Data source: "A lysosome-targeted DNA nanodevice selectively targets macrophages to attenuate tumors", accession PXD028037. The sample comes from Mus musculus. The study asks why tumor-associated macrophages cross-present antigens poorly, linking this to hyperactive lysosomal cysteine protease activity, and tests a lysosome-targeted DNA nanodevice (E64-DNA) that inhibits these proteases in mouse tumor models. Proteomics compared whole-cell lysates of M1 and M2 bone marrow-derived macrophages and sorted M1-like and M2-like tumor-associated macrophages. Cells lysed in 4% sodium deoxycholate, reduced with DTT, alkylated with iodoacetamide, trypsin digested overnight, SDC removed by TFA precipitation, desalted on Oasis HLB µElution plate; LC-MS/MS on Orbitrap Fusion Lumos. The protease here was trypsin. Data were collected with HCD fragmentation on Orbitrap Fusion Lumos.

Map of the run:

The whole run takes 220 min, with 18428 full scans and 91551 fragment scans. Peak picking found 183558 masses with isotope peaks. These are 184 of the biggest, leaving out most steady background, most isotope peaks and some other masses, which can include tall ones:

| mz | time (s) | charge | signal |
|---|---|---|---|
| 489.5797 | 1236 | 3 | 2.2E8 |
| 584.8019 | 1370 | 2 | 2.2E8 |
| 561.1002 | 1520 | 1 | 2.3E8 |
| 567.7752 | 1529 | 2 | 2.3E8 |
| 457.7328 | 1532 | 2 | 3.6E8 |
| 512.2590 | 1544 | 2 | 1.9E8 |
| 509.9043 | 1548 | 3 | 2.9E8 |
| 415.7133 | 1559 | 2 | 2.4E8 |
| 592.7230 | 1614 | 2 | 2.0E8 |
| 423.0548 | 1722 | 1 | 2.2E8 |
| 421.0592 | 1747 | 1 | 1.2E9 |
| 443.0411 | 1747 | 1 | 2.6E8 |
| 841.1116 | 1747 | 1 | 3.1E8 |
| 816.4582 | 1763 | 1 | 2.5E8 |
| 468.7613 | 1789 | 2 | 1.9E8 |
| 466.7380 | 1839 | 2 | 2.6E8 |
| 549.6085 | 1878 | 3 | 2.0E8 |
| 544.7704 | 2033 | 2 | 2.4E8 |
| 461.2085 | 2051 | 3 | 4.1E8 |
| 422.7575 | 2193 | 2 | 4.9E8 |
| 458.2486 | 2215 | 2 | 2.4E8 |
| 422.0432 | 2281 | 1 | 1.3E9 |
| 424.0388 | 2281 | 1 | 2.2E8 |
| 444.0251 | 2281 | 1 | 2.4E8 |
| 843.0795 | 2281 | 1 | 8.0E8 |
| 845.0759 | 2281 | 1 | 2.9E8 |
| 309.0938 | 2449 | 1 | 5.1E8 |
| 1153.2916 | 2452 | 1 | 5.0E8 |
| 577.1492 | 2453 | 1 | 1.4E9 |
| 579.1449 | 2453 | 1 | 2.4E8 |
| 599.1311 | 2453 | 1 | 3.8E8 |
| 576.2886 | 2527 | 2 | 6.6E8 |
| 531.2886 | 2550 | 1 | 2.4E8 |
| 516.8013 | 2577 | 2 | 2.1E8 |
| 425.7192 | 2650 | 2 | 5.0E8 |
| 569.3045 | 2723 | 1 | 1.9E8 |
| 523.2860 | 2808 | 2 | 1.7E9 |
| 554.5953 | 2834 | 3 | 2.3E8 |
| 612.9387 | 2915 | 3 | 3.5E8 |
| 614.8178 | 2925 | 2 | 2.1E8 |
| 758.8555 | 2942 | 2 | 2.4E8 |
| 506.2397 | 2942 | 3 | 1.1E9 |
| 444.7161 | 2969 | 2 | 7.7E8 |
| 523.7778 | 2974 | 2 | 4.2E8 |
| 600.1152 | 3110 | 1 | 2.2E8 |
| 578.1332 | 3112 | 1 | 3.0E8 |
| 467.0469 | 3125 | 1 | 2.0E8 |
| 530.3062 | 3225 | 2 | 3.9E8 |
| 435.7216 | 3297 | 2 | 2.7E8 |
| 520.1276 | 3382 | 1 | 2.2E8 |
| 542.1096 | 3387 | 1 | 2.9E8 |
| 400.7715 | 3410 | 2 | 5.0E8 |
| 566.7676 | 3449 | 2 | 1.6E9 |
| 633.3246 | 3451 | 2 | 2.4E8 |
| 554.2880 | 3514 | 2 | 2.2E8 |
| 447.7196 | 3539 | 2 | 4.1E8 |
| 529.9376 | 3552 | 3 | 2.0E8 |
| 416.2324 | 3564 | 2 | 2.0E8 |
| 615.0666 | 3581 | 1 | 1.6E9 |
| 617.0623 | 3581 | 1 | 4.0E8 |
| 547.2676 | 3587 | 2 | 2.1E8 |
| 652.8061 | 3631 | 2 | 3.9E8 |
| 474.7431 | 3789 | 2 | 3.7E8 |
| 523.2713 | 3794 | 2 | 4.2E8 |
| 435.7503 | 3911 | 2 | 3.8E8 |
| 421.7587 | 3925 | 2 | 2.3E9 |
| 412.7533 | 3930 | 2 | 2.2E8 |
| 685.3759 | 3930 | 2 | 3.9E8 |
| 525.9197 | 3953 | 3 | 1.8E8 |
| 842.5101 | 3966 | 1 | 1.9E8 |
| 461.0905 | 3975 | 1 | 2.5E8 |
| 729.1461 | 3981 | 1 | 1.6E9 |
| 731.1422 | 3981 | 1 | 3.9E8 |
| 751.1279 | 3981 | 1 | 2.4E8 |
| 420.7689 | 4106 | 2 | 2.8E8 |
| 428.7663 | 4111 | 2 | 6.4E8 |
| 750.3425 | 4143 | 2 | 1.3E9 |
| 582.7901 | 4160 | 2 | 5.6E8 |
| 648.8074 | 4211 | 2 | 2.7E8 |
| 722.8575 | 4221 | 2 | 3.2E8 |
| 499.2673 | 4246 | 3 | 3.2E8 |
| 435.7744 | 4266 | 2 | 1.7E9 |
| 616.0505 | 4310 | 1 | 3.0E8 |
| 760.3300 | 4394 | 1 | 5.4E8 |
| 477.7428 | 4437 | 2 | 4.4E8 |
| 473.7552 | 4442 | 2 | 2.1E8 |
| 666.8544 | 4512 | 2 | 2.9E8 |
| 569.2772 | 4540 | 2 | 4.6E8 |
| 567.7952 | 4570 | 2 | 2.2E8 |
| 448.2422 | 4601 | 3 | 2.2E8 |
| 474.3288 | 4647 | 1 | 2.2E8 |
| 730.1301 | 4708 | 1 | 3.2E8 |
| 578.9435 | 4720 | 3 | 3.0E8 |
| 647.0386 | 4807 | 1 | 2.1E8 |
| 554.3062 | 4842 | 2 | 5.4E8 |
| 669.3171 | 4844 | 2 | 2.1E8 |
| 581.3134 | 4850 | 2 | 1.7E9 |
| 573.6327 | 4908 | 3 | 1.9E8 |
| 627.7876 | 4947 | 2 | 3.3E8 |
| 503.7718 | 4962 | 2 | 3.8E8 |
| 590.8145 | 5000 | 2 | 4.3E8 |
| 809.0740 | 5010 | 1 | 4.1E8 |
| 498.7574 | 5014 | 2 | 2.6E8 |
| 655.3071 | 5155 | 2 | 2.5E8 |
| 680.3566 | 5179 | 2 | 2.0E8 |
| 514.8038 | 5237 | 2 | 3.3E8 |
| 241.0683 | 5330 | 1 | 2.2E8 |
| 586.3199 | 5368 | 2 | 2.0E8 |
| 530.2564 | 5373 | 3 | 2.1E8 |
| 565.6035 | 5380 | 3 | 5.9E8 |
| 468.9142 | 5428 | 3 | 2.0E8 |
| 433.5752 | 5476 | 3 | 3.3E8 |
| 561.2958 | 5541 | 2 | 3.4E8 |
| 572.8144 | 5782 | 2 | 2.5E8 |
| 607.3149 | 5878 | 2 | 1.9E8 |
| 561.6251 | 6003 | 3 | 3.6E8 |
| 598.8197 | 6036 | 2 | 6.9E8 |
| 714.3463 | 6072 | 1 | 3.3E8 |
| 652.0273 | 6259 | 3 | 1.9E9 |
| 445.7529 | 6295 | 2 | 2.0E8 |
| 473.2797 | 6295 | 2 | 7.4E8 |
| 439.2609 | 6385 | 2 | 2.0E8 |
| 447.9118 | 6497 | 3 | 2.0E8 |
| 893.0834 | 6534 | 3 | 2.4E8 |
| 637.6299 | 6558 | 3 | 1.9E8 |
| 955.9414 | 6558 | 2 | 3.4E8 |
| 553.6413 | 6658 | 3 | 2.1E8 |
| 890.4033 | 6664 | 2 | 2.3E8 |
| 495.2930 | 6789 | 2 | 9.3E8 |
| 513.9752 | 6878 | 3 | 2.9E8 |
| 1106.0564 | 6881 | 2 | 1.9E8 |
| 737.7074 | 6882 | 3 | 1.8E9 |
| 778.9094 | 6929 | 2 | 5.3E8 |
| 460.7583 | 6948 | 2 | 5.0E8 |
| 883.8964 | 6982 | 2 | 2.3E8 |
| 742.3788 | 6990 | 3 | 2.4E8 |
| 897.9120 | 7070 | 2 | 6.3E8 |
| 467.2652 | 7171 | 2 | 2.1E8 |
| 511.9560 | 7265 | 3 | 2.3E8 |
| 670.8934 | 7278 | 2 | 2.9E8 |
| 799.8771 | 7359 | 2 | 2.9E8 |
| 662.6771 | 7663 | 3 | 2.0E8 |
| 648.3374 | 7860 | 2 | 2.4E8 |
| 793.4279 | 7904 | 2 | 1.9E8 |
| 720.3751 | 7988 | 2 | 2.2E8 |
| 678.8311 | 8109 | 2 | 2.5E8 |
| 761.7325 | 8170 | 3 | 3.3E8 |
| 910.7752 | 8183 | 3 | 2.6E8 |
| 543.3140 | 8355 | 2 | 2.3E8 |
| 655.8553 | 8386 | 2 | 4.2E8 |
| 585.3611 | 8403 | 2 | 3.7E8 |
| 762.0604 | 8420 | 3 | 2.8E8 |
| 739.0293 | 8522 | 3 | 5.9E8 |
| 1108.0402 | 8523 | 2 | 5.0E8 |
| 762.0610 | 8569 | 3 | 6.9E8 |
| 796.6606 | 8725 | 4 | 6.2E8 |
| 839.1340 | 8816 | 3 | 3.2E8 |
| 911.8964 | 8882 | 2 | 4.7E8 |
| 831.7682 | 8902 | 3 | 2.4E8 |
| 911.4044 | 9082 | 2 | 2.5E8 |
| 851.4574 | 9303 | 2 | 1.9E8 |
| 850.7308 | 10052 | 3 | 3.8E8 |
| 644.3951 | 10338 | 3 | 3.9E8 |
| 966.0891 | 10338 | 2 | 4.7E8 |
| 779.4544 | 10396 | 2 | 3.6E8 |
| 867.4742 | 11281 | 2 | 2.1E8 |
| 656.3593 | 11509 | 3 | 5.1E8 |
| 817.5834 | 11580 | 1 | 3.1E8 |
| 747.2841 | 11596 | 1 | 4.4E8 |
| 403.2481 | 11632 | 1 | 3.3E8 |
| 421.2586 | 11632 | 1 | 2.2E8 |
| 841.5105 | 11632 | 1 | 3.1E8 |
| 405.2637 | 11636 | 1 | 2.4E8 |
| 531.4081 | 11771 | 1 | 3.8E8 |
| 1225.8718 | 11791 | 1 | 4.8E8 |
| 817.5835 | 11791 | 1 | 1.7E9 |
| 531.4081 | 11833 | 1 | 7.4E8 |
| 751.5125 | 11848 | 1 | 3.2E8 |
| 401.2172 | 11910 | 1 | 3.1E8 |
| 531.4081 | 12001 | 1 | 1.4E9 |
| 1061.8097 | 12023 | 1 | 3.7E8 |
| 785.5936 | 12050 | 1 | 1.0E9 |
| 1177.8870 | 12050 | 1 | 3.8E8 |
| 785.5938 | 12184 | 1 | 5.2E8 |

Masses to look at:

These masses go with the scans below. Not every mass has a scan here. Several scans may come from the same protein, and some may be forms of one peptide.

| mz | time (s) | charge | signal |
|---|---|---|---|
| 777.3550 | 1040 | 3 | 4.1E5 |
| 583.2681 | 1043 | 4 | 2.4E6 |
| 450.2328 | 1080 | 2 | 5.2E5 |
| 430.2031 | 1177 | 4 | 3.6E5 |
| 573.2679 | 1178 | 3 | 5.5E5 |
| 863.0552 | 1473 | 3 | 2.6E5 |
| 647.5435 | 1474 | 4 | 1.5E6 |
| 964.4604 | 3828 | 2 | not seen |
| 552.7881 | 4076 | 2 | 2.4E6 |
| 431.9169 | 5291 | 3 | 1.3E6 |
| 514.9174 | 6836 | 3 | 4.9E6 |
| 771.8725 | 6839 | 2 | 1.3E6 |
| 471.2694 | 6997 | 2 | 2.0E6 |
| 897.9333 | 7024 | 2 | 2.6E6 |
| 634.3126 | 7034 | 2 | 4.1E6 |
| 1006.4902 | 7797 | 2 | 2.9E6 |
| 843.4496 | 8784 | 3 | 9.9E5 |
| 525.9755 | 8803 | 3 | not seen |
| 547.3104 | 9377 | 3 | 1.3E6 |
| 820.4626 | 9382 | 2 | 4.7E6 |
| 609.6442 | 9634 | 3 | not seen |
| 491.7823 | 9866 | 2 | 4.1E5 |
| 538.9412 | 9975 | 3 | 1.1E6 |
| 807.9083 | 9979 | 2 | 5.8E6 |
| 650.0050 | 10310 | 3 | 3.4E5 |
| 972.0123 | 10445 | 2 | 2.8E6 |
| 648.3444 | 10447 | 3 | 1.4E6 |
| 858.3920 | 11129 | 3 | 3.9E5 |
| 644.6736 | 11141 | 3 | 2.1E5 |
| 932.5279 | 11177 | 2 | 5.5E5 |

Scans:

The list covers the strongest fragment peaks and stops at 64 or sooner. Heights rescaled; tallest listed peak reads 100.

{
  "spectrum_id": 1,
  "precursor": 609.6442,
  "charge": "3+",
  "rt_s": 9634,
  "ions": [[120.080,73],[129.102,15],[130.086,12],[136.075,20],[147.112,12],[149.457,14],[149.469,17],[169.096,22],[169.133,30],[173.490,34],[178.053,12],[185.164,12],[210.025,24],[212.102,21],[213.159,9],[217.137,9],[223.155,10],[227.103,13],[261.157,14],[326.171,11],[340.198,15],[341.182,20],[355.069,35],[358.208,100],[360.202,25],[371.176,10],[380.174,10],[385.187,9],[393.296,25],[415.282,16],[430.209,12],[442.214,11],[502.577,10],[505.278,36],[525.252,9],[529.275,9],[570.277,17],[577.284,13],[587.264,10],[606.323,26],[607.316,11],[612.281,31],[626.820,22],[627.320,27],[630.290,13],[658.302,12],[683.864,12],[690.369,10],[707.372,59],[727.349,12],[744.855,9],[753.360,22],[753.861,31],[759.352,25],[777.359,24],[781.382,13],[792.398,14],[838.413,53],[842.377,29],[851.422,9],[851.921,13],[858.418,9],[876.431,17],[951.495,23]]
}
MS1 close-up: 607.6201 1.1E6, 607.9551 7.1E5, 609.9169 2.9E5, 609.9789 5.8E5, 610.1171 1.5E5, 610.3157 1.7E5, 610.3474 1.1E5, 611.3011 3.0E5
Leading candidate: PAMAATSFVLMTTFPNK
Assignment confidence: 90%
Other possibilities: none in contention
Identified fragments: y1 = 147.112; y2 = 261.157; y3 = 358.208; y4 = 505.278; y5 = 606.323; y6 = 707.372; y7 = 838.413; y8 = 951.495; b2 = 169.096; b4 = 371.176; b5 = 442.214; b7 = 630.290; b8 = 777.359; b9 = 876.431; y1-H2O = 129.102; y1-NH3 = 130.086; y3-H2O = 340.198; y3-NH3 = 341.182; b6-H2O = 525.252; b7-H2O = 612.281; b8-H2O = 759.352; b9-H2O = 858.418; VL-CO internal = 185.164; PN internal = 212.102; VL internal = 213.159; immonium F = 120.080

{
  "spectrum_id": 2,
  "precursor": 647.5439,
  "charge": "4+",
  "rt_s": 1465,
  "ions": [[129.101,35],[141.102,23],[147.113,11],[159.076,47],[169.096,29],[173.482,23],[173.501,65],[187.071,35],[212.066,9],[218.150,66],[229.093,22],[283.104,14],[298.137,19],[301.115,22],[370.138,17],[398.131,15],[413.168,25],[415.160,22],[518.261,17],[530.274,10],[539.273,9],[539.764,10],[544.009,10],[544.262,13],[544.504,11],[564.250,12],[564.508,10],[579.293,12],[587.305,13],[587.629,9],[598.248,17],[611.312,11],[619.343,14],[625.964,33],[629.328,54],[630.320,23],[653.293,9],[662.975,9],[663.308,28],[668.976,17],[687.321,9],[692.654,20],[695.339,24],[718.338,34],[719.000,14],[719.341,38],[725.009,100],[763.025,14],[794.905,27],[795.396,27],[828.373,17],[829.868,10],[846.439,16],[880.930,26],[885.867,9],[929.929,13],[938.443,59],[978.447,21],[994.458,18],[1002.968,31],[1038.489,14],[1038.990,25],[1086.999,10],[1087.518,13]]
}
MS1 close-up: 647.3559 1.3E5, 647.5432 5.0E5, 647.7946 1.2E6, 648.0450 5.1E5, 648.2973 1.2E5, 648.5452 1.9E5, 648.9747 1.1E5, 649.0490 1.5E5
Leading candidate: DANNPAEN[+0.9840]GDAKTDQAQKAEGAGDAK
Assignment confidence: 98%
Other possibilities: none in contention
Identified fragments: y1 = 147.113; y2 = 218.150; y6 = 518.261; y8 = 718.338; y9 = 846.439; y12^2+ = 587.305; y14^2+ = 695.339; y16^2+ = 794.905; y16^3+ = 530.274; y18^2+ = 880.930; y18^3+ = 587.629; y19^2+ = 938.443; y19^3+ = 625.964; y20^2+ = 1002.968; y20^3+ = 668.976; y21^2+ = 1038.489; y21^3+ = 692.654; y22^2+ = 1086.999; y22^3+ = 725.009; y23^3+ = 763.025; b2 = 187.071; b3 = 301.115; b4 = 415.160; y1-H2O = 129.101; y19-NH3^2+ = 929.929; y20-NH3^2+ = 994.458; b3-H2O = 283.104; b4-NH3 = 398.131; a2 = 159.076; PA-CO internal = 141.102; PA internal = 169.096; NN internal = 229.093; PAEN[+0.9840] internal = 413.168; y21^2+ M+1 = 1038.990

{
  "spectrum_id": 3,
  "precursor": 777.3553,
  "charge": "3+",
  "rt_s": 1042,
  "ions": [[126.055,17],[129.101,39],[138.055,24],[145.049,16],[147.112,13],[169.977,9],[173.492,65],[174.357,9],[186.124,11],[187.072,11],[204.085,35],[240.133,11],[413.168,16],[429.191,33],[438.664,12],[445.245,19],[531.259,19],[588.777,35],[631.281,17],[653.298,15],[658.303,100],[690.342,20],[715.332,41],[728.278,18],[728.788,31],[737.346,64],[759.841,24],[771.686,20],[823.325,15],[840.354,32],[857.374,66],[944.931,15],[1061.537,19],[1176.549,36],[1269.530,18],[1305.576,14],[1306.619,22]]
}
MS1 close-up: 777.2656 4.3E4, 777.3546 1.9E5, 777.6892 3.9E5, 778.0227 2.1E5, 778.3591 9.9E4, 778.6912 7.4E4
Leading candidate: ADAGKDANNPAEN[+0.9840]GDAKTDQAQK
Assignment confidence: 90%
Other possibilities: none in contention
Identified fragments: y1 = 147.112; y6 = 690.342; y8^2+ = 445.245; y10 = 1061.537; y10^2+ = 531.259; y11 = 1176.549; y11^2+ = 588.777; y12 = 1305.576; y12^2+ = 653.298; y14^2+ = 737.346; y21^3+ = 715.332; b2 = 187.072; b9 = 857.374; b9^2+ = 429.191; b13 = 1269.530; y1-H2O = 129.101; b9-NH3 = 840.354; precursor-NH3^3+ = 771.686; GK internal = 186.124; PAEN[+0.9840] internal = 413.168

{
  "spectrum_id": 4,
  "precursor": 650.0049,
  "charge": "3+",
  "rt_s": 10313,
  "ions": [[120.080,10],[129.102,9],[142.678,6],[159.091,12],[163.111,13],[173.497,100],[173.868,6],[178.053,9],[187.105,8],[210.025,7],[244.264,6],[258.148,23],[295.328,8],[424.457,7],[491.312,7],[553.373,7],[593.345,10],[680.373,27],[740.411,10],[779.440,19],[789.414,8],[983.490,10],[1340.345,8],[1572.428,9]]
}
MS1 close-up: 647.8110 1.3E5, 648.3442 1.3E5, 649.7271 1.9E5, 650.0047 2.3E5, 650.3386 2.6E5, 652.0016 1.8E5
Leading candidate: KDPVPDLM[+15.9949]AWVSSFAIR
Assignment confidence: 90%
Other possibilities: none in contention
Identified fragments: y5 = 593.345; y6 = 680.373; y7 = 779.440; b9 = 983.490; immonium F = 120.080; immonium W = 159.091

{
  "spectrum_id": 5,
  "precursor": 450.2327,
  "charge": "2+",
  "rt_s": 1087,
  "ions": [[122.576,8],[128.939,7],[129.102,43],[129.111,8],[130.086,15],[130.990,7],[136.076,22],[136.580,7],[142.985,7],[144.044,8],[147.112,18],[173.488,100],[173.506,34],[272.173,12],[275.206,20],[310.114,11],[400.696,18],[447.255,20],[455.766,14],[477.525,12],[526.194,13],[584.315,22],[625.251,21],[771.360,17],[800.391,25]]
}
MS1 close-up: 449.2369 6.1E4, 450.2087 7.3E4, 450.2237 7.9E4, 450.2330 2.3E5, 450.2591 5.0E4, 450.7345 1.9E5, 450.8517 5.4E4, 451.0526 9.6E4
Leading candidate: VSEHGDKK
Assignment confidence: 99%
Other possibilities: none in contention
Identified fragments: y1 = 147.112; y2 = 275.206; y4 = 447.255; y5 = 584.315; y7 = 800.391; y7^2+ = 400.696; b6 = 625.251; y1-H2O = 129.102; y1-NH3 = 130.086; HGD internal = 310.114

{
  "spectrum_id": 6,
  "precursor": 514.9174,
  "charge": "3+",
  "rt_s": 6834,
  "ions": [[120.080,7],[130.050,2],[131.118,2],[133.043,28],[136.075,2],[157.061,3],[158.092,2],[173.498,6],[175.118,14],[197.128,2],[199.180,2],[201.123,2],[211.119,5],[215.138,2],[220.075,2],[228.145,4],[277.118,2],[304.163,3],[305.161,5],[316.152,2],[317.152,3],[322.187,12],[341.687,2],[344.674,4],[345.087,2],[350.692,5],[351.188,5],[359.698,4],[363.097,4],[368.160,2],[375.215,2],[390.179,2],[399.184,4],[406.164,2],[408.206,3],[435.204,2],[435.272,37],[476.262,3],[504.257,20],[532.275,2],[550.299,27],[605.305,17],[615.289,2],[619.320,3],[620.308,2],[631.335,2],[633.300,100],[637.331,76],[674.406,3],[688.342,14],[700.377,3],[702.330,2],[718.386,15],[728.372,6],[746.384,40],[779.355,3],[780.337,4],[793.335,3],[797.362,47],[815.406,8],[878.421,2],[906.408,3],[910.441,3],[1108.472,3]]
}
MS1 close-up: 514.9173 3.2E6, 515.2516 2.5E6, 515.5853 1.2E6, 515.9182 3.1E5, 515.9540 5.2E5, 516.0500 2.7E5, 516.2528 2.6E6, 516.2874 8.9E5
Leading candidate: ARFEELC[+57.0215]SDLFR
Assignment confidence: 99%
Other possibilities: none in contention
Identified fragments: y1 = 175.118; y2 = 322.187; y3 = 435.272; y4 = 550.299; y5 = 637.331; y6 = 797.362; y6^2+ = 399.184; y7 = 910.441; b2 = 228.145; b3 = 375.215; b4 = 504.257; b5 = 633.300; b5^2+ = 317.152; b6 = 746.384; b7 = 906.408; b9 = 1108.472; y1-NH3 = 158.092; y2-NH3 = 305.161; y5-H2O = 619.320; y5-NH3 = 620.308; y6-H2O = 779.355; y6-NH3 = 780.337; y6-H2O^2+ = 390.179; b2-NH3 = 211.119; b5-H2O = 615.289; b6-H2O = 728.372; a4 = 476.262; a5 = 605.305; a6 = 718.386; a7 = 878.421; FE internal = 277.118; SDL internal = 316.152; C[+57.0215]SD-H2O internal = 345.087; C[+57.0215]SD internal = 363.097; FEE internal = 406.164; immonium F = 120.080; immonium C(cam) = 133.043

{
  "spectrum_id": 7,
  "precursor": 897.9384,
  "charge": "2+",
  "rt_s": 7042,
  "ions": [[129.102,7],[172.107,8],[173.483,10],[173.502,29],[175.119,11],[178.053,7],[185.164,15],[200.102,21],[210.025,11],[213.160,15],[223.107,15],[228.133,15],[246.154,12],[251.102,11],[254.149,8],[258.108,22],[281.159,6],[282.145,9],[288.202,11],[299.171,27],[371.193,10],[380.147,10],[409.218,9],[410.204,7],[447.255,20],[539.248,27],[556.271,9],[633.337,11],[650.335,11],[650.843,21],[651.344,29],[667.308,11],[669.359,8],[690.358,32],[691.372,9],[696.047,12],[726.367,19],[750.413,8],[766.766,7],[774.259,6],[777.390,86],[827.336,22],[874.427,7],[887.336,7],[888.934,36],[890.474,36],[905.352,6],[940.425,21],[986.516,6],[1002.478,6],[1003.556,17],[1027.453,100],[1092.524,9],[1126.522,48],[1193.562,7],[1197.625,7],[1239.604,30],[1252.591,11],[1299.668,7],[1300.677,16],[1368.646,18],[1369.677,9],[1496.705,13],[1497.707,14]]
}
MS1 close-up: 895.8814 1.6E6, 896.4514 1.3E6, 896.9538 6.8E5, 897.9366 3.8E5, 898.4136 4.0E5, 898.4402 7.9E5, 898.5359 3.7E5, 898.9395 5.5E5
Leading candidate: QAVQELVSLC[+57.0215]YEEAR
Assignment confidence: 99%
Other possibilities: none in contention
Identified fragments: y1 = 175.119; y2 = 246.154; y5 = 667.308; y6 = 827.336; y7 = 940.425; y8 = 1027.453; y9 = 1126.522; y10 = 1239.604; y11 = 1368.646; y12 = 1496.705; b2 = 200.102; b3 = 299.171; b5 = 556.271; b6 = 669.359; b3-H2O = 281.159; b3-NH3 = 282.145; b4-H2O = 409.218; b4-NH3 = 410.204; b5-NH3 = 539.248; b6-H2O = 651.344; b7-H2O = 750.413; a2 = 172.107; precursor-H2O^2+ = 888.934; LV-CO internal = 185.164; LV internal = 213.160; VQ internal = 228.133; QE internal = 258.108; QEL internal = 371.193; y12 M+1 = 1497.707

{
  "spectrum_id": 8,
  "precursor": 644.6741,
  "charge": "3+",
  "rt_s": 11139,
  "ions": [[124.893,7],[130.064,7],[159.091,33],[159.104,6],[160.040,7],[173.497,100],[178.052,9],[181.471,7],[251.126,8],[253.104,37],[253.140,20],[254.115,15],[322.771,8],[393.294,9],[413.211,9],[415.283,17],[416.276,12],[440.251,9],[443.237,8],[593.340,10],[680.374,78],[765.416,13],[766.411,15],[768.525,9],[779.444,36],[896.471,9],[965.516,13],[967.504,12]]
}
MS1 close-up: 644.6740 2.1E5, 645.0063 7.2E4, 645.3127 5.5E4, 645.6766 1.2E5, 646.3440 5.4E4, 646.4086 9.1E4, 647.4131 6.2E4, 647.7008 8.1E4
Relative to scan 4, this peptide measures about 15.99 Da lighter. The peaks in common include that scan's y5, y6 and y7. Moved by the same mass: that scan's b9 to 967.504.
Leading candidate: KDPVPDLMAWVSSFAIR
Assignment confidence: 90%
Other possibilities: none in contention
Identified fragments: y5 = 593.340; y6 = 680.374; y7 = 779.444; y8 = 965.516; b4 = 440.251; b7 = 765.416; b8 = 896.471; b9 = 967.504; immonium W = 159.091

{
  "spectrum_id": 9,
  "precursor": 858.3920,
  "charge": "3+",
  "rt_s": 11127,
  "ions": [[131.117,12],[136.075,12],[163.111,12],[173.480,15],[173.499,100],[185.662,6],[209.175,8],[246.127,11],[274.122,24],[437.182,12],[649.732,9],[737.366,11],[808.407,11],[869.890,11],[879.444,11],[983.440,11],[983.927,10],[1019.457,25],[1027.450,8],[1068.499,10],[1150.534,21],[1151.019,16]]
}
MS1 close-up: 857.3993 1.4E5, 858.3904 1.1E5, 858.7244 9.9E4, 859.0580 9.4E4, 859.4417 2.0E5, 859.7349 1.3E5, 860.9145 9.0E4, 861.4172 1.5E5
Leading candidate: no reliable match

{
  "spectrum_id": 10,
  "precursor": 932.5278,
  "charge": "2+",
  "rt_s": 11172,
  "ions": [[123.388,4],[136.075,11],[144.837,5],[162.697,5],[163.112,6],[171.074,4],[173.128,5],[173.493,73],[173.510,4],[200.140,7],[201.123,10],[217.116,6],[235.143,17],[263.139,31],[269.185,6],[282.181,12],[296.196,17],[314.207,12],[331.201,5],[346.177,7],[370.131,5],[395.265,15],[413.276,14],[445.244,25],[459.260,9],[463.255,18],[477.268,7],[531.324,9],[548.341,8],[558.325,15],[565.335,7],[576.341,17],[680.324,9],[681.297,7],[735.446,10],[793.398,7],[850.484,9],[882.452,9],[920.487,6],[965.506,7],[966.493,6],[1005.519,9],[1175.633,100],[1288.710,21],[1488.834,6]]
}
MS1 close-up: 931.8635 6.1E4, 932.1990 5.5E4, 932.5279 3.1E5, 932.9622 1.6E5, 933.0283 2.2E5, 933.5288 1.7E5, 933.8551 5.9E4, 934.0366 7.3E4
Leading candidate: VYISLLPLDDGLSLAFK
Assignment confidence: 99%
Other possibilities: none in contention
Identified fragments: y5 = 565.335; y7 = 735.446; y9 = 965.506; y11 = 1175.633; y12 = 1288.710; y14 = 1488.834; b2 = 263.139; b4 = 463.255; b5 = 576.341; b4-H2O = 445.244; b5-H2O = 558.325; a2 = 235.143; a5 = 548.341; IS-CO internal = 173.128; IS internal = 201.123; ISL-H2O internal = 296.196; ISL internal = 314.207; YISL internal = 477.268; immonium Y = 136.075

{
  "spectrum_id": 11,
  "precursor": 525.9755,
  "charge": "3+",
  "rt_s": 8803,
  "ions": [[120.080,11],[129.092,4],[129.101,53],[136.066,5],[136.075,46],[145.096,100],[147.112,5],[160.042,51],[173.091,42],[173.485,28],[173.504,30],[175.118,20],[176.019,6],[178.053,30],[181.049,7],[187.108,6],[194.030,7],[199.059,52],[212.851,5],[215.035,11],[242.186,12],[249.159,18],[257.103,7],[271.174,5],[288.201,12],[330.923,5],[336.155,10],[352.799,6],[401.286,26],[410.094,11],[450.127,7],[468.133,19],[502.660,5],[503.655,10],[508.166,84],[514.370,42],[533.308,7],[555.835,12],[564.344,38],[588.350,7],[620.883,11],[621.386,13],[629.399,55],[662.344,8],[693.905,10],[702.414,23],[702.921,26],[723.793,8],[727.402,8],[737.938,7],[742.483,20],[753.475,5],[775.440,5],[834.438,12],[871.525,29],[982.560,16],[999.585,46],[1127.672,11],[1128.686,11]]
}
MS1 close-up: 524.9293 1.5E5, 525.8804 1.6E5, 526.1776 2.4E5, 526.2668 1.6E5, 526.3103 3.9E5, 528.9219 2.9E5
Leading candidate: TAYLKQELDLLLR
Assignment confidence: 99%
Other possibilities: none in contention
Identified fragments: y1 = 175.118; y2 = 288.201; y3 = 401.286; y4 = 514.370; y5 = 629.399; y6 = 742.483; y7 = 871.525; y8 = 999.585; y9 = 1127.672; y9^2+ = 564.344; y10^2+ = 620.883; y11^2+ = 702.414; y12^2+ = 737.938; b2 = 173.091; b3 = 336.155; b7 = 834.438; y2-NH3 = 271.174; y8-NH3 = 982.560; y9-NH3^2+ = 555.835; y11-NH3^2+ = 693.905; a2 = 145.096; LK internal = 242.186; YLKQ internal = 533.308; immonium Y = 136.075; y10^2+ M+1 = 621.386; y11^2+ M+1 = 702.921; y9 M+1 = 1128.686

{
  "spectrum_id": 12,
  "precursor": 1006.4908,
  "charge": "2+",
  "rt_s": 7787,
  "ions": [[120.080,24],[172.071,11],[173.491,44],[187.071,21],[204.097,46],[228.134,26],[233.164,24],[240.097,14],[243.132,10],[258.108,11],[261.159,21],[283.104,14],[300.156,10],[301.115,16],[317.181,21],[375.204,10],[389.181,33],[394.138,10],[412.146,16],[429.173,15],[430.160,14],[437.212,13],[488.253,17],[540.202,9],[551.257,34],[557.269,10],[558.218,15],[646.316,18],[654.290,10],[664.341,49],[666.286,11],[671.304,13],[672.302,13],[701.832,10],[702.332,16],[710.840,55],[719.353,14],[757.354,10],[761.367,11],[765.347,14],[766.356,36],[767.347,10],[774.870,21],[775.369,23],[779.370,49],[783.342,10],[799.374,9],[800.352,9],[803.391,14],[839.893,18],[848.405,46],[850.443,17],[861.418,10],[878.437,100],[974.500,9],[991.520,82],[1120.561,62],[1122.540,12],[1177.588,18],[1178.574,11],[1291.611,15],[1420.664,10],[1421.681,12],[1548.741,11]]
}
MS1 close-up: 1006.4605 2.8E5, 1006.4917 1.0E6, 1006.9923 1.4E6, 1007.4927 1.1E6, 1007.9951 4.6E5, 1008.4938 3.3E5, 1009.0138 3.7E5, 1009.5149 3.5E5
Leading candidate: unidentified

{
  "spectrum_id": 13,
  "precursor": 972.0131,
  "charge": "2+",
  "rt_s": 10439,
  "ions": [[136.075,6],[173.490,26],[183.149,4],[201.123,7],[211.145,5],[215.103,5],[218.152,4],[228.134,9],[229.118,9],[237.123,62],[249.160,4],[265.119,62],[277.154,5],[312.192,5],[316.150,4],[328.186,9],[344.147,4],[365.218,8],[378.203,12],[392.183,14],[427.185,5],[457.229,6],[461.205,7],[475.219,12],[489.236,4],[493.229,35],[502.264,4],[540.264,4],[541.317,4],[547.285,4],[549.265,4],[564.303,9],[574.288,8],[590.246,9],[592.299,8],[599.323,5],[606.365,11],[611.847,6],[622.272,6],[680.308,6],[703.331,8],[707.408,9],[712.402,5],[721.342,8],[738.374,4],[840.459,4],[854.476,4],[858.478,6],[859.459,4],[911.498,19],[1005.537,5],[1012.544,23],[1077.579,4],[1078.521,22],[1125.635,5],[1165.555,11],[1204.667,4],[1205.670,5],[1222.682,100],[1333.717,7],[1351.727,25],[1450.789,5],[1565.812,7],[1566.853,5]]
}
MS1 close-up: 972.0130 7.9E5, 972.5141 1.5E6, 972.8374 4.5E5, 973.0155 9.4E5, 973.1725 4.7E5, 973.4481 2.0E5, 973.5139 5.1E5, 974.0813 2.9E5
Leading candidate: TYLDVEPITGFTLQFAK
Assignment confidence: 99%
Other possibilities: none in contention
Identified fragments: y2 = 218.152; y3 = 365.218; y5 = 606.365; y6 = 707.408; y7 = 854.476; y8 = 911.498; y9 = 1012.544; y10 = 1125.635; y11 = 1222.682; y11^2+ = 611.847; y12 = 1351.727; y13 = 1450.789; y14 = 1565.812; b2 = 265.119; b3 = 378.203; b4 = 493.229; b5 = 592.299; b6 = 721.342; y2-NH3 = 201.123; y11-H2O = 1204.667; y11-NH3 = 1205.670; y12-H2O = 1333.717; b4-H2O = 475.219; b5-H2O = 574.288; b6-H2O = 703.331; a2 = 237.123; a5 = 564.303; PI-CO internal = 183.149; PI internal = 211.145; DV internal = 215.103; LD internal = 229.118; YL-CO internal = 249.160; YL internal = 277.154; PIT internal = 312.192; LDV internal = 328.186; DVE internal = 344.147; YLD internal = 392.183; LDVE internal = 457.229; immonium Y = 136.075

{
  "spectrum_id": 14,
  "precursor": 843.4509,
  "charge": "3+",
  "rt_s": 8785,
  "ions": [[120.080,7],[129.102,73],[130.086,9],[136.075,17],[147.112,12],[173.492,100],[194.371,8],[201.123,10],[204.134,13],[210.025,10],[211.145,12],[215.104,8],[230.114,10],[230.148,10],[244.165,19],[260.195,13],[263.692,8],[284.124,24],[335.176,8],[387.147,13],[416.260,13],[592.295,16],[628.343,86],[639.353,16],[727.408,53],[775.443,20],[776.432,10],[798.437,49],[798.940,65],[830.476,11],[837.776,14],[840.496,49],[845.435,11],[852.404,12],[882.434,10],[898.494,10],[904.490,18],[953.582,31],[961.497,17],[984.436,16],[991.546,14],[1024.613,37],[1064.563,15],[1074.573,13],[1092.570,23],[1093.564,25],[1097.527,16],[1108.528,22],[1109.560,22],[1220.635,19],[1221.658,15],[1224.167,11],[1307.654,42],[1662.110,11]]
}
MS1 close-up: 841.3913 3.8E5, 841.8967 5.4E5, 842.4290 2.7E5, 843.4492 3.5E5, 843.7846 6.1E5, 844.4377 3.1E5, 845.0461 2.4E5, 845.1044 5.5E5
Leading candidate: AGVKPDAPDQEPEGLALLVPDIQR
Assignment confidence: 90%
Other possibilities: none in contention
Identified fragments: y3 = 416.260; y5 = 628.343; y6 = 727.408; y7 = 840.496; y8 = 953.582; y9 = 1024.613; y14^2+ = 775.443; b7 = 639.353; b11 = 1108.528; y23-NH3^2+ = 1220.635; precursor-NH3^3+ = 837.776; PDA internal = 284.124
Probably co-isolated: RIQTYLESTKPIIDLYEEMGK, charge 3, m/z 843.11; its peaks: y1 = 147.112; y2 = 204.134; y3 = 335.176; b7 = 904.490; y8 = 984.436; b9 = 1092.570; y9 = 1097.527; y11 = 1307.654

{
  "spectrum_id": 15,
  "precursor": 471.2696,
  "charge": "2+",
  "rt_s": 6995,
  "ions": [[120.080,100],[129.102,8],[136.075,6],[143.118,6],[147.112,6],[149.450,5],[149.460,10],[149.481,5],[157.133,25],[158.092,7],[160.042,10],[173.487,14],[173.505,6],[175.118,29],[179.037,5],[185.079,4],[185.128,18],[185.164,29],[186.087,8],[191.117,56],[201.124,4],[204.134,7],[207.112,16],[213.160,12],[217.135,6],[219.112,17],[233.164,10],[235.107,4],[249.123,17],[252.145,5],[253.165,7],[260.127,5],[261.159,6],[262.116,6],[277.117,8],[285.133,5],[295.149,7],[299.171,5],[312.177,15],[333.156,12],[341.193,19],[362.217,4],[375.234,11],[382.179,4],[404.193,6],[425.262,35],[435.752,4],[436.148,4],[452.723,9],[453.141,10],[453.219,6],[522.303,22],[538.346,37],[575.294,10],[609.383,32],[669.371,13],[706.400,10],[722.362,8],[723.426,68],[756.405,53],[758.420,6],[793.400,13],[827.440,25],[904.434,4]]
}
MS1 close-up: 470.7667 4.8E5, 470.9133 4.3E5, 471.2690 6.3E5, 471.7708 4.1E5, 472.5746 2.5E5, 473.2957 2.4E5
Leading candidate: LASFFLSR with an M+1 precursor
Assignment confidence: 90%
Other possibilities: QQFLHLR, probability 5%
More than one sequence is compatible with the scan.
Identified fragments for the leading candidate: y1 = 175.118; y3 = 375.234; y4 = 522.303; y5 = 669.371; y6 = 756.405; y7 = 827.440; b2 = 185.128; y1-NH3 = 158.092; a2 = 157.133; immonium F = 120.080
Probably co-isolated: VLFEQAFSFHGK, charge 3, m/z 470.58; its peaks: y1 = 147.112; y2 = 204.134; b2 = 213.160; y3 = 341.193; y5 = 575.294; y6 = 722.362; y7 = 793.400

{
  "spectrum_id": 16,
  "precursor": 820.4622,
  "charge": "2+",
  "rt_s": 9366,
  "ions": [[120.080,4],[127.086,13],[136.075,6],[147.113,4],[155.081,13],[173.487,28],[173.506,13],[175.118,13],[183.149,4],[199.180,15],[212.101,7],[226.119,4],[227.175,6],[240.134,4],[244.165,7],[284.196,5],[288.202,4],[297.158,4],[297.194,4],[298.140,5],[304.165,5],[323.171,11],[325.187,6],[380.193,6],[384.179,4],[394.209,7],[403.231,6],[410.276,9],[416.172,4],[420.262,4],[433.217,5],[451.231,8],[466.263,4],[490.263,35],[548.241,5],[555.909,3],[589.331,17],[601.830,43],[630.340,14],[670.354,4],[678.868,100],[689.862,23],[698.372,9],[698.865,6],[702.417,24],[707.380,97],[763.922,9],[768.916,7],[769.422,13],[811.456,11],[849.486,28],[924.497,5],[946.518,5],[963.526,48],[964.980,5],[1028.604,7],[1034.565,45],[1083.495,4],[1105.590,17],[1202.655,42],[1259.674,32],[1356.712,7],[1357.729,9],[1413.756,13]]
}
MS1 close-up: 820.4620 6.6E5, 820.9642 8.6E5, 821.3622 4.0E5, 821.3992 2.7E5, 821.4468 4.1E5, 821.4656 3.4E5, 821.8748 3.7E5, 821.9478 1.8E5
Leading candidate: LLGPGPAANFLVSVER
Assignment confidence: 99%
Other possibilities: none in contention
Identified fragments: y1 = 175.118; y2 = 304.165; y3 = 403.231; y4 = 490.263; y5 = 589.331; y6 = 702.417; y7 = 849.486; y8 = 963.526; y9 = 1034.565; y11 = 1202.655; y11^2+ = 601.830; y12 = 1259.674; y12^2+ = 630.340; y13^2+ = 678.868; y14 = 1413.756; y14^2+ = 707.380; y15^2+ = 763.922; b2 = 227.175; b3 = 284.196; y13-NH3^2+ = 670.354; y14-H2O^2+ = 698.372; y14-NH3^2+ = 698.865; b5-H2O = 420.262; a2 = 199.180; precursor-H2O^2+ = 811.456; GP-CO internal = 127.086; GP internal = 155.081; GPG internal = 212.101; GPA internal = 226.119; PAA internal = 240.134; GPAA internal = 297.158; PGPA internal = 323.171; LGPG internal = 325.187; PGPAA internal = 394.209; immonium F = 120.080

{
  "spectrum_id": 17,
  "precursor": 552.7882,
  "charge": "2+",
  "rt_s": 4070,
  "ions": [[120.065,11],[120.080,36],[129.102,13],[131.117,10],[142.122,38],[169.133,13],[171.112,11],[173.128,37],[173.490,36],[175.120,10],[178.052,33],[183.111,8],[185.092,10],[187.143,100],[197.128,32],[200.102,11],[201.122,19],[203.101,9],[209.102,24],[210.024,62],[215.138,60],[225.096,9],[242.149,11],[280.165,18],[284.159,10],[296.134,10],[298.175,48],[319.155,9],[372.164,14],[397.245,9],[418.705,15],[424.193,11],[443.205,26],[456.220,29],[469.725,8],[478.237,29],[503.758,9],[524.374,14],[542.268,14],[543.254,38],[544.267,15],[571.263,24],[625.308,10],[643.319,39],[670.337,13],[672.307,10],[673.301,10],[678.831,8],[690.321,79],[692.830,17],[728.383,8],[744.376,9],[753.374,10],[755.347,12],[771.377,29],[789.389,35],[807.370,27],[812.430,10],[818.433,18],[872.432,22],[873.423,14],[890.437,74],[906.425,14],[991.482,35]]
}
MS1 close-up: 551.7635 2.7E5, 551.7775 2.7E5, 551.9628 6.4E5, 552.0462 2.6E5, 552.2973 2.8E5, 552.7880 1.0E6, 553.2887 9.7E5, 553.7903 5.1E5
Leading candidate: ITTVFSHAQT
Assignment confidence: 99%
Other possibilities: none in contention
Identified fragments: y1 = 120.065; y4 = 456.220; y5 = 543.254; y6 = 690.321; y7 = 789.389; y8 = 890.437; y9 = 991.482; b2 = 215.138; y6-H2O = 672.307; y7-H2O = 771.377; y8-H2O = 872.432; b2-H2O = 197.128; b3-H2O = 298.175; b4-H2O = 397.245; a2 = 187.143; TV-CO internal = 173.128; TV-H2O internal = 183.111; TT-H2O internal = 185.092; AQ internal = 200.102; TV internal = 201.122; TT internal = 203.101; HA internal = 209.102; SH internal = 225.096; SHA internal = 296.134; FSH internal = 372.164; SHAQ internal = 424.193; FSHA internal = 443.205; immonium F = 120.080

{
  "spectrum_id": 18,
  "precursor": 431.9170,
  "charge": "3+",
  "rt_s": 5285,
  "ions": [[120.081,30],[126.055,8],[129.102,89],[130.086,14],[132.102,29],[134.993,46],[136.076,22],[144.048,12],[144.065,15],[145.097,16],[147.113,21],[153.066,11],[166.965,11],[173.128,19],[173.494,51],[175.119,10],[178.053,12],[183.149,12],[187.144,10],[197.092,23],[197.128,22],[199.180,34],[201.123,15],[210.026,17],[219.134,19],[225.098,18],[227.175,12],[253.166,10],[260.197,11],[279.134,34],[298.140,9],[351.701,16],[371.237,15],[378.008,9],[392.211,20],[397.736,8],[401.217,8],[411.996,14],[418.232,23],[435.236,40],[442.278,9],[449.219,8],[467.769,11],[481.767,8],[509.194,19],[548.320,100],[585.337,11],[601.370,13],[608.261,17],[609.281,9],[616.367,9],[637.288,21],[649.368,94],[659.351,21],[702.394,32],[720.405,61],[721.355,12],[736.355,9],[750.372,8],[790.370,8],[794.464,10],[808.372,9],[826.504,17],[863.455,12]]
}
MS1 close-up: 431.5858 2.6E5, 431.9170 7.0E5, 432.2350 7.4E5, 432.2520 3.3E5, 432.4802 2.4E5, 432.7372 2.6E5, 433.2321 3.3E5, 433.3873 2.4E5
Leading candidate: no peptide assigned

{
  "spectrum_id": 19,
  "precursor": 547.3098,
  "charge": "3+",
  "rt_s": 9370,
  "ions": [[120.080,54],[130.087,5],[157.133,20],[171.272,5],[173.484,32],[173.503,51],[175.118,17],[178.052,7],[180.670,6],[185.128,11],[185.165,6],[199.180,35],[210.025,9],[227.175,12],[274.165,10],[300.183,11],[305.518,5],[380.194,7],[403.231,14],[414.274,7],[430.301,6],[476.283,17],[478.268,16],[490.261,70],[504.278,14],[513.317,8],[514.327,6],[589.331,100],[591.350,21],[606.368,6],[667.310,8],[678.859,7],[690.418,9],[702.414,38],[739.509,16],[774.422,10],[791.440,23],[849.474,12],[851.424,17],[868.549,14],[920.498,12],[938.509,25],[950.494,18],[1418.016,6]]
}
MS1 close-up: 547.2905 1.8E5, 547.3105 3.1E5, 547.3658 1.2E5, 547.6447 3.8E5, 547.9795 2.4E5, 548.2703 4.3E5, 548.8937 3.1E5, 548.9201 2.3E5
The same neutral mass as scan 16, in a different charge state and at about the same time. Shared peaks include that scan's b2, y1, y3, y4, y5, y6, y7 and y13^2+.
Leading candidate: LLGPGPAANFLVSVER
Assignment confidence: 99%
Other possibilities: none in contention
Identified fragments: y1 = 175.118; y3 = 403.231; y4 = 490.261; y5 = 589.331; y6 = 702.414; y7 = 849.474; y13^2+ = 678.859; b2 = 227.175; b7 = 606.368; b9 = 791.440; b10 = 938.509; b9-NH3 = 774.422; b10-H2O = 920.498; a2 = 199.180; immonium F = 120.080

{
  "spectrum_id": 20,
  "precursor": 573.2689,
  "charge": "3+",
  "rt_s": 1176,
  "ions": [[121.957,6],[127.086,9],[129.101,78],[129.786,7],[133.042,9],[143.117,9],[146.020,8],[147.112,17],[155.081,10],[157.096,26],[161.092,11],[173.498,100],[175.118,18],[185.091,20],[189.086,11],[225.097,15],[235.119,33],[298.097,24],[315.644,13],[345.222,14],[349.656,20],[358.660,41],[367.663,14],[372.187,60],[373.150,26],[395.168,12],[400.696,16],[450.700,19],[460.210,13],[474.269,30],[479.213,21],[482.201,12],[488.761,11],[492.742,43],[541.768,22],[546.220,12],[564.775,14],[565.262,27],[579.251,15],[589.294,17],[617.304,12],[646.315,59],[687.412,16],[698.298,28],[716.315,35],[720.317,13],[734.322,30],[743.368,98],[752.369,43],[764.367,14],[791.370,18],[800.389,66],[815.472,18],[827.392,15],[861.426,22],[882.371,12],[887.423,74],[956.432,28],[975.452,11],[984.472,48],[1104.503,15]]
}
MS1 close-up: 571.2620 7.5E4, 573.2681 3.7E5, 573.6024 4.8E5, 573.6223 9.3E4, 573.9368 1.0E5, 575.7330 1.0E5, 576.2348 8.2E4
Leading candidate: HPSHSTSPSGPGDEVAR
Assignment confidence: 99%
Other possibilities: none in contention
Identified fragments: y1 = 175.118; y3 = 345.222; y4 = 474.269; y5 = 589.294; y6 = 646.315; y7 = 743.368; y7^2+ = 372.187; y8 = 800.389; y8^2+ = 400.696; y9 = 887.423; y10 = 984.472; y10^2+ = 492.742; b2 = 235.119; b7 = 734.322; b7^2+ = 367.663; b12^2+ = 565.262; b7-H2O = 716.315; b7-H2O^2+ = 358.660; b9-H2O^2+ = 450.700; b10-H2O^2+ = 479.213; GP-CO internal = 127.086; GP internal = 155.081; PS-CO internal = 157.096; ST-CO internal = 161.092; PS internal = 185.091; ST internal = 189.086; SH internal = 225.097

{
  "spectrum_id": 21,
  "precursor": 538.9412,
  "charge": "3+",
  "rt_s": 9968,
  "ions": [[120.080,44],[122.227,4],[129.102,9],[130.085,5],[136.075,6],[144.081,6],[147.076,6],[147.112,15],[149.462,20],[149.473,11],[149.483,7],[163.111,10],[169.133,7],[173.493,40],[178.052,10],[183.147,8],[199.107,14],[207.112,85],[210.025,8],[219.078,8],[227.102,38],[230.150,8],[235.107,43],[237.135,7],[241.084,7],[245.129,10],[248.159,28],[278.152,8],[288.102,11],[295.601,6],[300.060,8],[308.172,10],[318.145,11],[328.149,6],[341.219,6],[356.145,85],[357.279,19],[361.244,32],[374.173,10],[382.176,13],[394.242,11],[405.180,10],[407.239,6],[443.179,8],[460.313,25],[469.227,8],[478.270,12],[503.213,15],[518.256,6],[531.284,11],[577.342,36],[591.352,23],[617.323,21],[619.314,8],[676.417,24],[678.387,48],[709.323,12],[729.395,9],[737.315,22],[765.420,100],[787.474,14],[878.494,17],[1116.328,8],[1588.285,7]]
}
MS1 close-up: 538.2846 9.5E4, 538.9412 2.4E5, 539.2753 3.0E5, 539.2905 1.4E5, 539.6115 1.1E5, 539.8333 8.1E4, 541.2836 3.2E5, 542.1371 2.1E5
Leading candidate: SFFPEEISSMVLTK
Assignment confidence: 98%
Other possibilities: none in contention
Identified fragments: y1 = 147.112; y2 = 248.159; y3 = 361.244; y4 = 460.313; y5 = 591.352; y6 = 678.387; y7 = 765.420; y8 = 878.494; y11^2+ = 617.323; b2 = 235.107; b3 = 382.176; b6 = 737.315; y1-H2O = 129.102; y1-NH3 = 130.085; y2-H2O = 230.150; a2 = 207.112; a6 = 709.323; PE-CO internal = 199.107; SM internal = 219.078; PE internal = 227.102; FP internal = 245.129; SMV internal = 318.145; PEE internal = 356.145; FPE internal = 374.173; SSMV internal = 405.180; PEEI internal = 469.227; FPEE internal = 503.213; immonium F = 120.080

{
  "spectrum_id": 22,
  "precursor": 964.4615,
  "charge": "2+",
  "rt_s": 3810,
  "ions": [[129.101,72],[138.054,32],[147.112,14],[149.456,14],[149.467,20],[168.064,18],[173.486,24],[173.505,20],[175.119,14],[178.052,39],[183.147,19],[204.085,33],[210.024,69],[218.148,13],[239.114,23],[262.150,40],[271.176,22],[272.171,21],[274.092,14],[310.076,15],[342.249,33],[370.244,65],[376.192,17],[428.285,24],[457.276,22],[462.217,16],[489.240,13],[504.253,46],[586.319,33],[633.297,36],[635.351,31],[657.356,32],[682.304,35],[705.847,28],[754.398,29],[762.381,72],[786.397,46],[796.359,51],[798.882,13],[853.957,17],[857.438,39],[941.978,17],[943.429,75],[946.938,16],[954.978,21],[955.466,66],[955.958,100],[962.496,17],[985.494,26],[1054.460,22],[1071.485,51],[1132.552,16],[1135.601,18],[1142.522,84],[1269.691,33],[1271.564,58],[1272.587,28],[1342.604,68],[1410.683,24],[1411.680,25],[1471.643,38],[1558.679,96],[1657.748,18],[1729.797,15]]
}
Leading candidate: KAAVSEAEAQFYEQNSR
Assignment confidence: 99%
Other possibilities: none in contention
Identified fragments: y1 = 175.119; y2 = 262.150; y3 = 376.192; y4 = 504.253; y5 = 633.297; y6 = 796.359; y7 = 943.429; y8 = 1071.485; y9 = 1142.522; y10 = 1271.564; y11 = 1342.604; y12 = 1471.643; y13 = 1558.679; y14 = 1657.748; b3 = 271.176; b4 = 370.244; b5 = 457.276; b6 = 586.319; b7 = 657.356; b8 = 786.397; b9 = 857.438; b10 = 985.494; b11 = 1132.552; y8-NH3 = 1054.460; a4 = 342.249; precursor-H2O^2+ = 955.466

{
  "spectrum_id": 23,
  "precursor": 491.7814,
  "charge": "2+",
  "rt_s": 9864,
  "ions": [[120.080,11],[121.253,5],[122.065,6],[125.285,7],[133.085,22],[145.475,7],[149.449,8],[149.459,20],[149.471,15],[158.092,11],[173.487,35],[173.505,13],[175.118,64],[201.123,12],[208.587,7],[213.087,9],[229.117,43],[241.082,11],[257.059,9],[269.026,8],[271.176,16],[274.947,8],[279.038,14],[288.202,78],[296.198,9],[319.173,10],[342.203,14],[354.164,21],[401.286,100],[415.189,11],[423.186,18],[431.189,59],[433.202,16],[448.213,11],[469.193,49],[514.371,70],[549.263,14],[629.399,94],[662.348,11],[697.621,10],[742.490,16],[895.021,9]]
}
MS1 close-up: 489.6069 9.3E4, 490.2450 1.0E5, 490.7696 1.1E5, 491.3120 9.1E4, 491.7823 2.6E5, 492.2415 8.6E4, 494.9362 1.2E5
Relative to scan 11, the neutral mass is about 593.36 Da lighter. The peaks in common include that scan's y1, y2, y3, y4, y5 and y6. Shifted by that mass: that scan's b7 to 241.082 (b2 here).
Leading candidate: [-17.0265]-QELDLLLR
Assignment confidence: 98%
Other possibilities: none in contention
Identified fragments: y1 = 175.118; y2 = 288.202; y3 = 401.286; y4 = 514.371; y5 = 629.399; y6 = 742.490; b2 = 241.082; b3 = 354.164; b4 = 469.193; y1-NH3 = 158.092; y2-NH3 = 271.176; a2 = 213.087; LD-CO internal = 201.123; LD internal = 229.117; LDL internal = 342.203
Probably co-isolated: C[+57.0215]LAAALIVLTESGR, charge 3, m/z 491.94; its peaks: y3 = 319.173; y4 = 448.213; y5 = 549.263; y6 = 662.348

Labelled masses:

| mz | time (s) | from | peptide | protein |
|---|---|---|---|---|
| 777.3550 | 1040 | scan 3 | ADAGKDANNPAEN[+0.9840]GDAKTDQAQK | Hmgn2 |
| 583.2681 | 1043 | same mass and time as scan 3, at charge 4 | ADAGKDANNPAEN[+0.9840]GDAKTDQAQK | Hmgn2 |
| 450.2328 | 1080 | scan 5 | VSEHGDKK | Atp1a1 |
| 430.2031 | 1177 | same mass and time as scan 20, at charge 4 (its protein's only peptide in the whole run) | HPSHSTSPSGPGDEVAR | Arfip2 (rests on one peptide) |
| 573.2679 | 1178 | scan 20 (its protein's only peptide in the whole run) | HPSHSTSPSGPGDEVAR | Arfip2 (rests on one peptide) |
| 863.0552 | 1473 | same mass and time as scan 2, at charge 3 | DANNPAEN[+0.9840]GDAKTDQAQKAEGAGDAK | Hmgn2 |
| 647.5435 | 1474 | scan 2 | DANNPAEN[+0.9840]GDAKTDQAQKAEGAGDAK | Hmgn2 |
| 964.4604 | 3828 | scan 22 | KAAVSEAEAQFYEQNSR | Naglu |
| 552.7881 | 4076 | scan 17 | ITTVFSHAQT | Rps27 (or a close relative) |
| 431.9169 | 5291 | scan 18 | unlabelled | - |
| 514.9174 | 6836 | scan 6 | ARFEELC[+57.0215]SDLFR | Hspa1b (or a close relative) |
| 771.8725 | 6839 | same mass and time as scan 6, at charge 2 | ARFEELC[+57.0215]SDLFR | Hspa1b (or a close relative) |
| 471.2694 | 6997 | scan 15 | LASFFLSR with an M+1 precursor | - |
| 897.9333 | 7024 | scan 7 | QAVQELVSLC[+57.0215]YEEAR | Naglu |
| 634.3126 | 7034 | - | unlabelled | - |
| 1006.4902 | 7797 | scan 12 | unlabelled | - |
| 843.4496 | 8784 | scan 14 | AGVKPDAPDQEPEGLALLVPDIQR | Birc6 |
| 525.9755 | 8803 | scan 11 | TAYLKQELDLLLR | Naglu |
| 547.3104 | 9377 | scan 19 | LLGPGPAANFLVSVER | Naglu |
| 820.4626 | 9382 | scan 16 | LLGPGPAANFLVSVER | Naglu |
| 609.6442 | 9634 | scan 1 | PAMAATSFVLMTTFPNK | Nsfl1c |
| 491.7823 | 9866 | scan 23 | [-17.0265]-QELDLLLR | Naglu |
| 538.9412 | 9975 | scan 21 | SFFPEEISSMVLTK | Hspa1b (or a close relative) |
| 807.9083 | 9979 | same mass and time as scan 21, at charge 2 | SFFPEEISSMVLTK | Hspa1b (or a close relative) |
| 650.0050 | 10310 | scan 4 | KDPVPDLM[+15.9949]AWVSSFAIR | Naglu |
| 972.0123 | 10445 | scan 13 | TYLDVEPITGFTLQFAK | Cd36 |
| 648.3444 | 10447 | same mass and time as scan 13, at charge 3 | TYLDVEPITGFTLQFAK | Cd36 |
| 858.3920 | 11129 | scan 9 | unlabelled | - |
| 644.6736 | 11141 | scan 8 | KDPVPDLMAWVSSFAIR | Naglu |
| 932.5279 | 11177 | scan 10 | VYISLLPLDDGLSLAFK | Comtd1 |

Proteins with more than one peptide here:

- Scans 2 and 3: 2 peptides of Non-histone chromosomal protein HMG-17 (Hmgn2, P09602). These scans cover residues 60-90 of its 90 residues.
- Scans 4, 7, 8, 11, 16, 19, 22 and 23: 6 peptides of Alpha-N-acetylglucosaminidase (Naglu, O88325). These scans cover residues 37-52, 463-479, 564-591 and 625-641 of its 739 residues.
- Scans 6 and 21: 2 peptides of Heat shock 70 kDa protein 1B (Hspa1b, P17879). These scans cover residues 113-126 and 300-311 of its 642 residues. Each could also come from a close relative.